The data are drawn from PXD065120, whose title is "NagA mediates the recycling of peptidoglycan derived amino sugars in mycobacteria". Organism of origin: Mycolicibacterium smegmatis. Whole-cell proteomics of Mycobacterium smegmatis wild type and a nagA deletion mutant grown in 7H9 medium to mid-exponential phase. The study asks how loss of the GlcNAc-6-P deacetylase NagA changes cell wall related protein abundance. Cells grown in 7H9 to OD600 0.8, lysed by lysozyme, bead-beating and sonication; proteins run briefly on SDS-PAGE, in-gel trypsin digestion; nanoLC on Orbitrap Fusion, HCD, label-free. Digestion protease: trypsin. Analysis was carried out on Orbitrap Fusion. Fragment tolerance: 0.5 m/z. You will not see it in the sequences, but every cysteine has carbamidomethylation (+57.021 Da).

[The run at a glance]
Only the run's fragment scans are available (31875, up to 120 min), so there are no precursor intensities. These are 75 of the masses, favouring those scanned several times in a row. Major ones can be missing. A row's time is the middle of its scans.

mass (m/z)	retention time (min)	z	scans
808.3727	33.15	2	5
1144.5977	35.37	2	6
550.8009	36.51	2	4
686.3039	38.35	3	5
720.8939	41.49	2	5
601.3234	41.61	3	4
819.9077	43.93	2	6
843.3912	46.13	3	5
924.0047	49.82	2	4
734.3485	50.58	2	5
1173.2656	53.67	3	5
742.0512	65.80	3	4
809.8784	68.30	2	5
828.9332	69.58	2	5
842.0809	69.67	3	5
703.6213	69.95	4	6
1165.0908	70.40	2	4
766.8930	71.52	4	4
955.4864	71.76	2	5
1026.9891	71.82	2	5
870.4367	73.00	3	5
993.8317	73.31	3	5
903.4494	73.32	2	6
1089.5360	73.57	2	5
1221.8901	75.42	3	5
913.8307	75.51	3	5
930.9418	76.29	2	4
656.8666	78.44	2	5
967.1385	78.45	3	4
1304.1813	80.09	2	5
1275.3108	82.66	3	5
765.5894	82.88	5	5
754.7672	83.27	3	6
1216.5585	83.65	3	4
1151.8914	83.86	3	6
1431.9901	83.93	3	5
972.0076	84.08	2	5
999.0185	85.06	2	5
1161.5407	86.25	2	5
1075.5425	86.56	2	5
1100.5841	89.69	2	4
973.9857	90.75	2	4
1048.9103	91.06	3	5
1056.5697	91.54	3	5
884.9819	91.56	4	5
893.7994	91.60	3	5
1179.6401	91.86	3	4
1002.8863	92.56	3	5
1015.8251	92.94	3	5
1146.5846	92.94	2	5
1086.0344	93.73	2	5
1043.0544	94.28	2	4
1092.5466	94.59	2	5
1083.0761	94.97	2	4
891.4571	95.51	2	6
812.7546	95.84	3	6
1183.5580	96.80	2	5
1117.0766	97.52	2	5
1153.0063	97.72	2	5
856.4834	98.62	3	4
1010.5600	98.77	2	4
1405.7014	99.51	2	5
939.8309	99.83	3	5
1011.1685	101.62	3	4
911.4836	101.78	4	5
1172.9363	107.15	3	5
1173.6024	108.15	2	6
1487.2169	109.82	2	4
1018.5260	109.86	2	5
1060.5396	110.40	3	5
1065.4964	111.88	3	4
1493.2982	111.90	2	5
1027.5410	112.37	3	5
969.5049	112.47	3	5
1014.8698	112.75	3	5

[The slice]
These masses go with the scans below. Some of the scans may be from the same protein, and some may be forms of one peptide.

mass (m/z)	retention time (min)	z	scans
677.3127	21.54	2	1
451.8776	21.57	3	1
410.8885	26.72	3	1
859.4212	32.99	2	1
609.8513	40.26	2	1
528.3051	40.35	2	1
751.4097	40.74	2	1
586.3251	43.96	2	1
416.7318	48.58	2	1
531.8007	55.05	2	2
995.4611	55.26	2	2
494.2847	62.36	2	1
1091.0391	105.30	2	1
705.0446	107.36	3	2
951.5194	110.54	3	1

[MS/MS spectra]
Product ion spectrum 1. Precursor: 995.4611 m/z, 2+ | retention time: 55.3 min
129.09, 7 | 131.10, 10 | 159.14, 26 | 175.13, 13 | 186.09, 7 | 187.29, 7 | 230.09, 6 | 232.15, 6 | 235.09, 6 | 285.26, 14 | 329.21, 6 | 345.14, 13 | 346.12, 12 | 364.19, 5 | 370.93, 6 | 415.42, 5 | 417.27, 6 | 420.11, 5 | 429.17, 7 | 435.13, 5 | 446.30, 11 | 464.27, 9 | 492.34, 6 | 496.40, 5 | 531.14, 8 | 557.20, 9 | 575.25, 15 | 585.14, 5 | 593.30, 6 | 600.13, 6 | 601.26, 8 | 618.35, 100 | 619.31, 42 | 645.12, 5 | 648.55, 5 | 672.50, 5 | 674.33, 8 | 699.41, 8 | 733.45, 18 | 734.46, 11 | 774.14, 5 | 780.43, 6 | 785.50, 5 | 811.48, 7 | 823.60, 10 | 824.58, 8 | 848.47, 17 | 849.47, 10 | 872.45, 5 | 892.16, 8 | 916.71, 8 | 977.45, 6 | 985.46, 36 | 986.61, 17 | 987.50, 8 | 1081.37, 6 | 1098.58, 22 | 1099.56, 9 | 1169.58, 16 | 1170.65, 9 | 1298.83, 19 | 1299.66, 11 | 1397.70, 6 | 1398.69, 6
Matched peaks:
- y1, 175.13
- y4, 420.11
- y6, 618.35
- y7, 733.45
- y8, 848.47
- y9, 985.46
- y10, 1098.58
- y11, 1169.58
- y12, 1298.83
- y13, 1397.70
- y13++, 699.41
- y15++, 823.60
- y17++, 916.71
- b2, 159.14
- b3, 230.09
- b4, 345.14
- b5, 492.34
- b6, 593.30
- y6-NH3, 601.26
- b6-H2O, 575.25
- b7-H2O, 674.33
- a2, 131.10
- a5, 464.27
- a10, 977.45
- y6 isotope, 619.31
- y8 isotope, 849.47
- y10 isotope, 1099.56
- y11 isotope, 1170.65
- y12 isotope, 1299.66
- y13 isotope, 1398.69
Shortlist:
1. SAADFTVEALHDDPTSSAR [0.99]
Protein: Transcriptional regulatory protein (Possibly TetR-family) (MSMEI_0116, I7FCH9)

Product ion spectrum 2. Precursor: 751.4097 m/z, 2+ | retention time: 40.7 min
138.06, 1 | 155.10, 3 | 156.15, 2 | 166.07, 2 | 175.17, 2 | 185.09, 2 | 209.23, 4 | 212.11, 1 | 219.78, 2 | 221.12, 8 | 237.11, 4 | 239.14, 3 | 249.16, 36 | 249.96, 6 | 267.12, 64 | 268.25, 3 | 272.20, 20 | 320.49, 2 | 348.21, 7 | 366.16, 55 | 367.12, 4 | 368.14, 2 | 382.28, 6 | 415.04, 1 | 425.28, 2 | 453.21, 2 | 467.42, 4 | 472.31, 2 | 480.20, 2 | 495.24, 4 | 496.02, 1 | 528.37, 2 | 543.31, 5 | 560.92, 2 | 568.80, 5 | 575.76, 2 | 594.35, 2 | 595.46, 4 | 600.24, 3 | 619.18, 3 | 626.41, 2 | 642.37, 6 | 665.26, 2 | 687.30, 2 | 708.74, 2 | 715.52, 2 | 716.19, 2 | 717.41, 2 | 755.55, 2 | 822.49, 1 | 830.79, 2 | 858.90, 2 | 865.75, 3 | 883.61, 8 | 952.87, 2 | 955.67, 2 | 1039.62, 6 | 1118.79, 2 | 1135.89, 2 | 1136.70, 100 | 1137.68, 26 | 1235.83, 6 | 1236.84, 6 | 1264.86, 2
Matched peaks:
- y1, 175.17
- y2, 272.20
- y4, 472.31
- y5, 543.31
- y6, 642.37
- y8, 883.61
- y10, 1039.62
- y11, 1136.70
- y11++, 568.80
- y12, 1235.83
- b2, 267.12
- b3, 366.16
- b2-H2O, 249.16
- b3-H2O, 348.21
- a2, 239.14
- b3 isotope, 367.12
- y11 isotope, 1137.68
- y12 isotope, 1236.84
Shortlist:
1. EHVPGVQIVAAEPR [0.99]
Protein: O-phosphoserine sulfhydrylase (cysM, A0R1X2)

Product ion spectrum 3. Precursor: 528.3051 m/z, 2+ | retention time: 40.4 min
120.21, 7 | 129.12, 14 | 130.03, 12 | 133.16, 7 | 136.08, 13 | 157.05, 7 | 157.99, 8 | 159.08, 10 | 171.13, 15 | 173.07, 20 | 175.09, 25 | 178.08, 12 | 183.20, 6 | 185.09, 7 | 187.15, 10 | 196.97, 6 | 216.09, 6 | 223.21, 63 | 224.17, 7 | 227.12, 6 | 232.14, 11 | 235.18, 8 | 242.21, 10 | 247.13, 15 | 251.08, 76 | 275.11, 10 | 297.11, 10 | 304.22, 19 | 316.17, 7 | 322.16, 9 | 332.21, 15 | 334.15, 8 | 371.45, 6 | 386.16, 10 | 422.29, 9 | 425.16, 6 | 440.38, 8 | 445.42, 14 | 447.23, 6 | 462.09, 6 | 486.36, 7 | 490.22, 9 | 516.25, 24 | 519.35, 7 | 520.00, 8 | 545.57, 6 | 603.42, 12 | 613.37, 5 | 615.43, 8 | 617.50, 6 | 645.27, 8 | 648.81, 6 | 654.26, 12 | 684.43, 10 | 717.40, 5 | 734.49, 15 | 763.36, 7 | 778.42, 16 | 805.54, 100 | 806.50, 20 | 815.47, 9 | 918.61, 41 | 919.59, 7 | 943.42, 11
Matched peaks:
- y1, 175.09
- y4, 490.22
- y5, 603.42
- y6, 734.49
- y7, 805.54
- y8, 918.61
- b2, 251.08
- b3, 322.16
- y6-NH3, 717.40
- b3-H2O, 304.22
- a2, 223.21
- precursor-H2O++, 519.35
- y7 isotope, 806.50
- y8 isotope, 919.59
Shortlist:
1. HLAMLTTLR [0.99]
Protein: F420H(2)-dependent biliverdin reductase (MSMEI_3790, I7FNG8)

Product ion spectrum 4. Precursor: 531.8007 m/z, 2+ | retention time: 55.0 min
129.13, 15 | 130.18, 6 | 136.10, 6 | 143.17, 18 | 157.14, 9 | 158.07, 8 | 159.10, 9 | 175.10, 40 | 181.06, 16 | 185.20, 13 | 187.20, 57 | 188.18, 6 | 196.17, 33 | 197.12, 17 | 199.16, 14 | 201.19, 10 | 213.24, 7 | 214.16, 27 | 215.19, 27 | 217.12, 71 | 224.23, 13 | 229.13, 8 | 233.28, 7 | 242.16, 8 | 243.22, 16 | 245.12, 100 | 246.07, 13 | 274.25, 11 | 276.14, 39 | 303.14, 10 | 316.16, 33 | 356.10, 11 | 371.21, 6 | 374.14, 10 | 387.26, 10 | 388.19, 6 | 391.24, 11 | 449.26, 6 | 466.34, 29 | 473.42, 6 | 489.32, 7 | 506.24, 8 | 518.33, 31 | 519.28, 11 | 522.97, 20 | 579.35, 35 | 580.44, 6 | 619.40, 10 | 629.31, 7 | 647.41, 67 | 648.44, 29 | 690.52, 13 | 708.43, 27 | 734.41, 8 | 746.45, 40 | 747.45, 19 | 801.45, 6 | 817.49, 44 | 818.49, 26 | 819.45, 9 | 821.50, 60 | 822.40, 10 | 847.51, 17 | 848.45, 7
Matched peaks:
- y1, 175.10
- y3, 303.14
- y5, 579.35
- y6, 708.43
- y7, 821.50
- b2, 242.16
- b7, 817.49
- y1-H2O, 157.14
- y2-NH3, 229.13
- y4-NH3, 449.26
- b2-H2O, 224.23
- a2, 214.16
- y4 or b4-H2O, 466.34
- precursor-H2O++, 522.97
- imm. Y, 136.10
- b7 isotope, 818.49
- y7 isotope, 822.40
Shortlist:
1. QILELYGAR [0.99]
Protein: O-phosphoserine sulfhydrylase (cysM, A0R1X2)

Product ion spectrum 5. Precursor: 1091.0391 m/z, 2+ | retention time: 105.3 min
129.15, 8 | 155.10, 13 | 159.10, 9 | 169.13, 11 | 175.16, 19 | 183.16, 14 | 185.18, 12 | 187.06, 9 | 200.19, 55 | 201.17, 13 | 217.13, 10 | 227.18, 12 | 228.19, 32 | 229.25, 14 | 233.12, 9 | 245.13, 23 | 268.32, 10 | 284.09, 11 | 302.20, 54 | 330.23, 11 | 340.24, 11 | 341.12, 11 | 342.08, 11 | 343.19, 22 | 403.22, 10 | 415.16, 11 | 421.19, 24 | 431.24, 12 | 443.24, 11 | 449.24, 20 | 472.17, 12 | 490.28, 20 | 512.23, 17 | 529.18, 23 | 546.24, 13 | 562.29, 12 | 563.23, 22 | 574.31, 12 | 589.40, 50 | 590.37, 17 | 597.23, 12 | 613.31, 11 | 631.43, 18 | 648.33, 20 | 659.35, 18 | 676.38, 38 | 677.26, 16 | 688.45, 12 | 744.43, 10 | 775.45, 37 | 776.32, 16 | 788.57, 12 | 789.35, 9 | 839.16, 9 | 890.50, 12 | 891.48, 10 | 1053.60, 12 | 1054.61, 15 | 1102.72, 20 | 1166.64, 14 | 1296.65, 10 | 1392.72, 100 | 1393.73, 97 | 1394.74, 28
Matched peaks:
- y1, 175.16
- y4, 490.28
- y5, 589.40
- y7, 775.45
- y8, 890.50
- y9, 1053.60
- y10, 1166.64
- y12, 1392.72
- b2, 228.19
- b3, 343.19
- b4, 472.17
- b5, 529.18
- b6, 676.38
- b7, 789.35
- b5-NH3, 512.23
- b6-NH3, 659.35
- a2, 200.19
- a6 or y11++, 648.33
- y5 isotope, 590.37
- b6 isotope, 677.26
- y7 isotope, 776.32
- y12 isotope, 1393.73
Shortlist:
1. NIDEGFIPELYDADVLTTR [0.99]
Protein: O-phosphoserine sulfhydrylase (cysM, A0R1X2)

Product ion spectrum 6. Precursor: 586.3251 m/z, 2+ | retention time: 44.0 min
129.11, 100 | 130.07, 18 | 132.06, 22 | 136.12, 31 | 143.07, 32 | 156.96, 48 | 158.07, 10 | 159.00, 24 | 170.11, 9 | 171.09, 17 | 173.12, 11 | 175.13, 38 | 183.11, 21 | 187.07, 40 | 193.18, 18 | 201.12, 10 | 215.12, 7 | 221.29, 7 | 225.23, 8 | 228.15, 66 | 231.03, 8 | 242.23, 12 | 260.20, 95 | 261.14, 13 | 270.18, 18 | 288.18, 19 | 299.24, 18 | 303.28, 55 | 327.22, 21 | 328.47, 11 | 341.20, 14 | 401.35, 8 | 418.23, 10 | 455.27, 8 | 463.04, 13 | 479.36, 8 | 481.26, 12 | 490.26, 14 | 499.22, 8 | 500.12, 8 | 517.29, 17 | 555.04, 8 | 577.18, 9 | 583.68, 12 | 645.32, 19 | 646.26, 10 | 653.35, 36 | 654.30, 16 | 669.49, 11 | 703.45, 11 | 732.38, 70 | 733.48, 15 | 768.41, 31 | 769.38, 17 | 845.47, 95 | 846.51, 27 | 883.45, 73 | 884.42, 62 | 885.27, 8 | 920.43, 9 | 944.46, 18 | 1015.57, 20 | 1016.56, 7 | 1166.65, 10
Matched peaks:
- y1, 175.13
- y3, 303.28
- y4, 418.23
- y5, 517.29
- y6, 645.32
- y7, 732.38
- y8, 845.47
- y9, 944.46
- y10, 1015.57
- b3, 228.15
- b4, 327.22
- a2, 129.11
- a4, 299.24
- y6 isotope, 646.26
- y7 isotope, 733.48
- y8 isotope, 846.51
- y10 isotope, 1016.56
Shortlist:
1. GVAVLSQVDGAR [0.99]
Protein: F420H(2)-dependent biliverdin reductase (MSMEI_3790, I7FNG8)

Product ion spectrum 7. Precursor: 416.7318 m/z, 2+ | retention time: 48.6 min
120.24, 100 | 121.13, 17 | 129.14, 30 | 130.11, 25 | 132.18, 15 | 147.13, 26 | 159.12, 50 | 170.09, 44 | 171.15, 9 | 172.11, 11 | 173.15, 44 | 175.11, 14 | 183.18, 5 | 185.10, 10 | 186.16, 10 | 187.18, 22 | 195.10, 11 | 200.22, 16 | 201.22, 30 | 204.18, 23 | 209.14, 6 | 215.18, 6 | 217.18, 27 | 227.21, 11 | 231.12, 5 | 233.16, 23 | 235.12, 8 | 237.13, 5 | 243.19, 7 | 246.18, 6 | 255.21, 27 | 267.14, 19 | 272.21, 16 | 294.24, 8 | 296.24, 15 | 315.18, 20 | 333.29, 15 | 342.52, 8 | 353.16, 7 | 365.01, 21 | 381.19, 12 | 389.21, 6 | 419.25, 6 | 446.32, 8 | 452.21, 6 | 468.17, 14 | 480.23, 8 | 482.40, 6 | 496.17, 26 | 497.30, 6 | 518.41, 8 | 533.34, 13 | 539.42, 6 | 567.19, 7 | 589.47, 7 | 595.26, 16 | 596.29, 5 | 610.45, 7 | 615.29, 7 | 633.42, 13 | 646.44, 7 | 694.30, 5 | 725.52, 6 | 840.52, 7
Matched peaks:
- y1, 147.13
- y2, 204.18
- y3, 333.29
- y4, 446.32
- y5, 533.34
- y5++, 267.14
- y6, 646.44
- y1-H2O, 129.14
- y2-NH3, 187.18
- b4-H2O, 482.40
- a2, 272.21
Shortlist:
1. WLSLEGK [0.99]
Protein: F420H(2)-dependent biliverdin reductase (MSMEI_3790, I7FNG8)

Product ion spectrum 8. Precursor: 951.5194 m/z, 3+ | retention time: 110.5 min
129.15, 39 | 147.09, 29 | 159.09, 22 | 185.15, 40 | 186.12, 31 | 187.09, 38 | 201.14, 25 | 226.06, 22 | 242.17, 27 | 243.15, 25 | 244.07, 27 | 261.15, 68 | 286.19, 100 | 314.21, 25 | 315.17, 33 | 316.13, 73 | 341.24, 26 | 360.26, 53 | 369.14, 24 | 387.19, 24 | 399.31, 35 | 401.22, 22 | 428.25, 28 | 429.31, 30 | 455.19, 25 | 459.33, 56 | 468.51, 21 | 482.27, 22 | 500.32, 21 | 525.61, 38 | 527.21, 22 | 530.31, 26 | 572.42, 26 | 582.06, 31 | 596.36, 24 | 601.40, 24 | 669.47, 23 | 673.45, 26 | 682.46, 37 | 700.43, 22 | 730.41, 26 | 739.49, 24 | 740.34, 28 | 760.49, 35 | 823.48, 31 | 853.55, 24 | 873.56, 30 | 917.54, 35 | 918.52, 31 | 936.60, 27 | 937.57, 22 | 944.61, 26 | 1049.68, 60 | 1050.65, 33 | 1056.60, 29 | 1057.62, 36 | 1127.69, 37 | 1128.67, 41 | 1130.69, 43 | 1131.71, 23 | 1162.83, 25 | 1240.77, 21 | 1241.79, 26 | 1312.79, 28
Matched peaks:
- y1, 147.09
- y9, 917.54
- y9++, 459.33
- b3, 286.19
- b4, 399.31
- b5, 527.21
- b9, 853.55
- b26++, 1240.77
- y1-H2O, 129.15
- y2-H2O, 242.17
- y7-NH3, 700.43
- a6, 596.36
Shortlist:
1. DGLLQPGATILEPTSGNTGISLAMAALLK [0.90]
Protein: O-phosphoserine sulfhydrylase (cysM, A0R1X2)

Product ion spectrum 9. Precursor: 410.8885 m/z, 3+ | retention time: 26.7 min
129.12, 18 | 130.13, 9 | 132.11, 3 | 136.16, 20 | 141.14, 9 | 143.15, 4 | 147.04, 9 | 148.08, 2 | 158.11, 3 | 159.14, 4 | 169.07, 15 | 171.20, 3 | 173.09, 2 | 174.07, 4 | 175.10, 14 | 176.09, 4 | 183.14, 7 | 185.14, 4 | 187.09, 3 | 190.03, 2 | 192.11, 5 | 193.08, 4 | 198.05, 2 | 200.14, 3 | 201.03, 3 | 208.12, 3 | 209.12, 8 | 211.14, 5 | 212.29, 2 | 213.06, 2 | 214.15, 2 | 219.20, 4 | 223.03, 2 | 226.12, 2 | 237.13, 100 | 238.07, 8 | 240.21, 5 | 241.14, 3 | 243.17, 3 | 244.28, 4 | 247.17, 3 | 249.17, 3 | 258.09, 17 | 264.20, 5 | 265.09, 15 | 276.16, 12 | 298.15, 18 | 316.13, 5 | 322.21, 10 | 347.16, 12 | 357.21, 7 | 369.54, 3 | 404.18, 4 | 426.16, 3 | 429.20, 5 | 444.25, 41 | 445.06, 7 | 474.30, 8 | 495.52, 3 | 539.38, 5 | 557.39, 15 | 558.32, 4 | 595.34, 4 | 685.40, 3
Matched peaks:
- y1, 147.04
- y3, 347.16
- y4, 404.18
- b4++, 258.09
- y1-H2O, 129.12
Shortlist:
1. LEDRNPTGSIK picked at isotope +1 [0.30]
2. another sequence or form [0.70]
Protein: O-phosphoserine sulfhydrylase (cysM, A0R1X2), if the peptide is right

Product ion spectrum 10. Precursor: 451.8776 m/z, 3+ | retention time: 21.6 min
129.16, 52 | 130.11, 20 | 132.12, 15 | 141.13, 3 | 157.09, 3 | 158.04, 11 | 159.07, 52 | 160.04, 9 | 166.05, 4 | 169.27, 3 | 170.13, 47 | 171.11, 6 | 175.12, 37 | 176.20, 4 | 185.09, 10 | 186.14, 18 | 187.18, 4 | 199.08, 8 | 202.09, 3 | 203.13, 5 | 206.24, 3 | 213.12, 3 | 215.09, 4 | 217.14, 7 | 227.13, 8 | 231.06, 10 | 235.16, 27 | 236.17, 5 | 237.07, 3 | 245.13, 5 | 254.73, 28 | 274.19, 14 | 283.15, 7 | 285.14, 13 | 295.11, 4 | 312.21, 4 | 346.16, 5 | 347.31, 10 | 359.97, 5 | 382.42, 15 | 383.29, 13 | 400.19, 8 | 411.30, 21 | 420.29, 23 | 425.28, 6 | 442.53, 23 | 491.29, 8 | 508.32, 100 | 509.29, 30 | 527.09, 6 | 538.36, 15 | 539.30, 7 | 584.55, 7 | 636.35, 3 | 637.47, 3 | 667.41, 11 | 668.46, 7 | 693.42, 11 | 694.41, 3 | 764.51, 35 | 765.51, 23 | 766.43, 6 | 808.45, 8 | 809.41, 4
Matched peaks:
- y1, 175.12
- y2, 274.19
- y3, 411.30
- y3++, 206.24
- y4, 508.32
- y4++, 254.73
- y5, 636.35
- y6, 693.42
- y6++, 347.31
- y7, 808.45
- y1-H2O, 157.09
- y4-NH3, 491.29
- imm. W, 159.07
- y4 isotope, 509.29
- y6 isotope, 694.41
- y7 isotope, 809.41
Shortlist:
1. WDDEDGKPHVR [0.99]
Protein: O-phosphoserine sulfhydrylase (cysM, A0R1X2)

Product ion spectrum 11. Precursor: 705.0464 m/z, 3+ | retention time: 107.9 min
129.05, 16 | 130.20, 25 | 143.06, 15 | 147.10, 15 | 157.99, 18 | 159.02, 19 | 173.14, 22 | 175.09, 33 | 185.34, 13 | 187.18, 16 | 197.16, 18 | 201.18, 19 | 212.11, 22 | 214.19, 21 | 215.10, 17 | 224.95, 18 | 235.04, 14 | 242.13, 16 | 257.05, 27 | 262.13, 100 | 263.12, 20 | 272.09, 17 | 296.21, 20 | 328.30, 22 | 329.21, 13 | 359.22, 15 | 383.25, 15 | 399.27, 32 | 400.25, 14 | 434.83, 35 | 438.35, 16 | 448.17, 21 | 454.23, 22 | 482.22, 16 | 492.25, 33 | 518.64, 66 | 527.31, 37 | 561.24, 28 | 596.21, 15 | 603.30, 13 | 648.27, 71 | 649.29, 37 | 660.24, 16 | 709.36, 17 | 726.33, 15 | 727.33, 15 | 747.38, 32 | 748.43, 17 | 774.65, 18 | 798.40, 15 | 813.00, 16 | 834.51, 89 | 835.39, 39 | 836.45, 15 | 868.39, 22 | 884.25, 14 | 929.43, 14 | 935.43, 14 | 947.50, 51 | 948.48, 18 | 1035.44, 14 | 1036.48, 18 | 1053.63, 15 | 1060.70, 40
Matched peaks:
- y1, 175.09
- y2, 262.13
- y4, 448.17
- y5, 561.24
- y6, 648.27
- y7, 747.38
- y8, 834.51
- y9, 947.50
- y10, 1060.70
- b2, 242.13
- b7, 726.33
- b8++, 399.27
- b9, 868.39
- b9++, 434.83
- b10++, 492.25
- b11, 1053.63
- b11++, 527.31
- y9-H2O, 929.43
- b7-NH3, 709.36
- a2, 214.19
- y6 isotope, 649.29
- y7 isotope, 748.43
- y8 isotope, 835.39
- y9 isotope, 948.48
Shortlist:
1. QLNDALAAANALLSVSLADSR [0.99]
Protein: Alanine and proline rich protein (MSMEG_0368, A0QPE3)

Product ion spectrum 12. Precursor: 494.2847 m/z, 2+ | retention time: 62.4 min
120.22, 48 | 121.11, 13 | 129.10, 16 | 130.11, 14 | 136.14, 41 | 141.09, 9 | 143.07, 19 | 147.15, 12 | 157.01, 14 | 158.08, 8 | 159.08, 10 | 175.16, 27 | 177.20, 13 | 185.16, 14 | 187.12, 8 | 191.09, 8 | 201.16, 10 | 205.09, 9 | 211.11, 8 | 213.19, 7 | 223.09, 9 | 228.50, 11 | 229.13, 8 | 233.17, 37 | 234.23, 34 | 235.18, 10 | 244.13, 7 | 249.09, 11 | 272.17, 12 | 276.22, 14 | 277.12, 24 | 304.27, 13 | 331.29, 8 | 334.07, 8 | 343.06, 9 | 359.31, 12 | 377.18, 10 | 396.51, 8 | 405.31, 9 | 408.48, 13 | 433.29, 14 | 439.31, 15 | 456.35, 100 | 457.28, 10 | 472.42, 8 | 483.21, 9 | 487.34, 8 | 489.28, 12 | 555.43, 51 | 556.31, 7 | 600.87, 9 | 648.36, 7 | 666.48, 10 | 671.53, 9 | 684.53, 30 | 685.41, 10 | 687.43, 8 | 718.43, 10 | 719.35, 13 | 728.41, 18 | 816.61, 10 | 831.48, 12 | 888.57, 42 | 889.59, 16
Matched peaks:
- y1, 175.16
- y3, 359.31
- y4, 456.35
- y5, 555.43
- y6, 684.53
- y7, 831.48
- y8, 888.57
- b3, 304.27
- b4, 433.29
- y4-NH3, 439.31
- y6-H2O, 666.48
- a2, 129.10
- a3, 276.22
- a4, 405.31
- imm. F, 120.22
- y4 isotope, 457.28
- y5 isotope, 556.31
- y6 isotope, 685.41
- y8 isotope, 889.59
Shortlist:
1. VGFEVPLAR [0.99]
Protein: Alanine and proline rich protein (MSMEG_0368, A0QPE3)

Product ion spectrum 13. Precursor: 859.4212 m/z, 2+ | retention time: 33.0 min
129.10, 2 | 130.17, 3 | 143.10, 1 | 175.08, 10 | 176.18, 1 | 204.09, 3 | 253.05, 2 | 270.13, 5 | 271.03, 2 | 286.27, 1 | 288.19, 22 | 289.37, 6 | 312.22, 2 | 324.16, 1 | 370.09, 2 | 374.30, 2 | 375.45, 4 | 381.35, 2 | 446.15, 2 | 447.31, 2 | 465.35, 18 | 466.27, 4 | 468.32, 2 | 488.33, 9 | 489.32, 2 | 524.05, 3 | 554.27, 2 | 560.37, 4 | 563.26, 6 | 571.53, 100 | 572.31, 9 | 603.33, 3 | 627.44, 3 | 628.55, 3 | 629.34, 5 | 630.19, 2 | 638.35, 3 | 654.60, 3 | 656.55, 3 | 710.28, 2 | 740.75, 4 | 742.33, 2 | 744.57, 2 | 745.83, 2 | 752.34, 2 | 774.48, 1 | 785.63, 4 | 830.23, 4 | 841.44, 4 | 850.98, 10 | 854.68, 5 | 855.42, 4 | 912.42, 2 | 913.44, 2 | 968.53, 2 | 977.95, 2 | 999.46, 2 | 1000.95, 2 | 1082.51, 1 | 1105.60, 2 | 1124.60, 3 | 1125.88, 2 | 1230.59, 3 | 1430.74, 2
Matched peaks:
- y1, 175.08
- y4, 488.33
- y5, 603.33
- y8++, 465.35
- y10++, 571.53
- b12, 1230.59
- y6-NH3, 742.33
- y7-NH3, 841.44
- y10-NH3, 1124.60
- b3-H2O, 270.13
- b3 or y2, 288.19
- y4 isotope, 489.32
Shortlist:
1. STVSSDPDAVRDAELR [0.99]
Protein: F420H(2)-dependent biliverdin reductase (MSMEI_3790, I7FNG8)

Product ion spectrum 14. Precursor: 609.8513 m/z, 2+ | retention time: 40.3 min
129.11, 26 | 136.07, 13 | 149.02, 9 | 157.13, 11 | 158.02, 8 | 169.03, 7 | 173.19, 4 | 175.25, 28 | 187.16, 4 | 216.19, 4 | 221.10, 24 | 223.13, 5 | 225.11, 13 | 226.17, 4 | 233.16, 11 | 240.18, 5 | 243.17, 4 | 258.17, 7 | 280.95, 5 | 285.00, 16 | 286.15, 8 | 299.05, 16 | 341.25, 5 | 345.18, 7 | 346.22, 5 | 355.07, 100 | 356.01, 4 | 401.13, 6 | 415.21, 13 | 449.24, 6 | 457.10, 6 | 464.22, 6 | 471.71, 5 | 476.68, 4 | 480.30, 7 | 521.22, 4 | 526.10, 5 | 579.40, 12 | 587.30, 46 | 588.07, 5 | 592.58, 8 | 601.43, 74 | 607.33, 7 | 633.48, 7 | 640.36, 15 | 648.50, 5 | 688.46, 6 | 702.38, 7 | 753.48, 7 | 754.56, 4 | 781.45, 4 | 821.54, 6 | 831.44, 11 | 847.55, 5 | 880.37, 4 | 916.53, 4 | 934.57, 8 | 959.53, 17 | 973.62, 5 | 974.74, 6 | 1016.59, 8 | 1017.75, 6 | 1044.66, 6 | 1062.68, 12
Relative to scan 4, the neutral mass is about 156.10 Da heavier. Recurring here: that scan's y1, y5 and y7. Shifted by that mass: that scan's b7 to 973.62 (b8 here).
Matched peaks:
- y1, 175.25
- y5, 579.40
- y6++, 355.07
- y7, 821.54
- y8, 934.57
- y9, 1062.68
- b5, 640.36
- b6, 753.48
- b8, 973.62
- y1-H2O, 157.13
- y4-NH3, 449.24
- a1, 129.11
- a9, 1016.59
- imm. Y, 136.07
- b6 isotope, 754.56
Shortlist:
1. RQILELYGAR [0.99]
Protein: O-phosphoserine sulfhydrylase (cysM, A0R1X2)

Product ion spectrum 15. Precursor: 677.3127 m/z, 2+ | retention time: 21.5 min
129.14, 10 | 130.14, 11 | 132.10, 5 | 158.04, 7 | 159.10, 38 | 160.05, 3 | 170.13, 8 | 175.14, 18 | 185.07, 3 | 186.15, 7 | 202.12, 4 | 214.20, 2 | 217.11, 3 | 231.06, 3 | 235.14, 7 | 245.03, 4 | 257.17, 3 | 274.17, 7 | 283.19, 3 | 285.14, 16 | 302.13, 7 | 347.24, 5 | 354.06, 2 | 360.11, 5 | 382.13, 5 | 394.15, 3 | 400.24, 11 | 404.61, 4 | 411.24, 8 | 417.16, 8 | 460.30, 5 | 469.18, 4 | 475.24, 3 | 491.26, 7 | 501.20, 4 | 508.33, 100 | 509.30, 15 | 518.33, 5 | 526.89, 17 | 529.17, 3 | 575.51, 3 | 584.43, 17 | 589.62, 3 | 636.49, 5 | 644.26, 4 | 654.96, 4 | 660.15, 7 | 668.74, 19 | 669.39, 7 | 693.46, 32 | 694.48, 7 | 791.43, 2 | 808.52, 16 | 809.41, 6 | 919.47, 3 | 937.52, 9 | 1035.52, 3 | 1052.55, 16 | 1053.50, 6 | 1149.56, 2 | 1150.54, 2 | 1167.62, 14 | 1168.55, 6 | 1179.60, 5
Same neutral mass as scan 10, at another charge and at about the same time. Shared peaks include that scan's y1, y3, y4, y5, y6, y6++ and y7.
Matched peaks:
- y1, 175.14
- y3, 411.24
- y4, 508.33
- y5, 636.49
- y6, 693.46
- y6++, 347.24
- y7, 808.52
- y8, 937.52
- y9, 1052.55
- y9++, 526.89
- y10, 1167.62
- y10++, 584.43
- b2, 302.13
- b3, 417.16
- b10, 1179.60
- y1-NH3, 158.04
- y2-NH3, 257.17
- y4-NH3, 491.26
- y7-NH3, 791.43
- y8-H2O, 919.47
- y9-NH3, 1035.52
- y10-H2O, 1149.56
- b2-NH3, 285.14
- y4 isotope, 509.30
- y6 isotope, 694.48
- y7 isotope, 809.41
- y9 isotope, 1053.50
- y10 isotope, 1168.55
Shortlist:
1. WDDEDGKPHVR [0.99]
Protein: O-phosphoserine sulfhydrylase (cysM, A0R1X2)

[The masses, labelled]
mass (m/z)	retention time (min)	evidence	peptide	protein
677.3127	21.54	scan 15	WDDEDGKPHVR	cysM
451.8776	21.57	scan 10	WDDEDGKPHVR	cysM
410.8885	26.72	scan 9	LEDRNPTGSIK picked at isotope +1 (only a guess)	cysM, if the peptide is right
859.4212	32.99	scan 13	STVSSDPDAVRDAELR	F420H(2)-dependent biliverdin reductase (I7FNG8)
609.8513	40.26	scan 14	RQILELYGAR	cysM
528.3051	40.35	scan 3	HLAMLTTLR	F420H(2)-dependent biliverdin reductase (I7FNG8)
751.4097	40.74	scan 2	EHVPGVQIVAAEPR	cysM
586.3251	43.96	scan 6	GVAVLSQVDGAR	F420H(2)-dependent biliverdin reductase (I7FNG8)
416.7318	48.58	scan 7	WLSLEGK	F420H(2)-dependent biliverdin reductase (I7FNG8)
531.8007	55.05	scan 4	QILELYGAR	cysM
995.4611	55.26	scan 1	SAADFTVEALHDDPTSSAR	Transcriptional regulatory protein (Possibly TetR-family) (I7FCH9)
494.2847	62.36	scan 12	VGFEVPLAR	Alanine and proline rich protein (A0QPE3)
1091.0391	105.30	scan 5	NIDEGFIPELYDADVLTTR	cysM
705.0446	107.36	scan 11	QLNDALAAANALLSVSLADSR	Alanine and proline rich protein (A0QPE3)
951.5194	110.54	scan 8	DGLLQPGATILEPTSGNTGISLAMAALLK	cysM

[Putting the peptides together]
- Scans 2, 4, 5, 8, 10, 14 and 15: 6 peptides of O-phosphoserine sulfhydrylase (cysM, A0R1X2). These scans cover residues 26-36, 65-93, 110-119, 198-211 and 221-239 of its 323 residues. Scan 9 may belong here too.
- Scans 3, 6, 7 and 13: 4 peptides of F420H(2)-dependent biliverdin reductase (MSMEI_3790, I7FNG8). These scans cover residues 24-32 and 71-105 of its 139 residues.
- Scans 11 and 12: 2 peptides of Alanine and proline rich protein (MSMEG_0368, A0QPE3). These scans cover residues 331-360 of its 488 residues.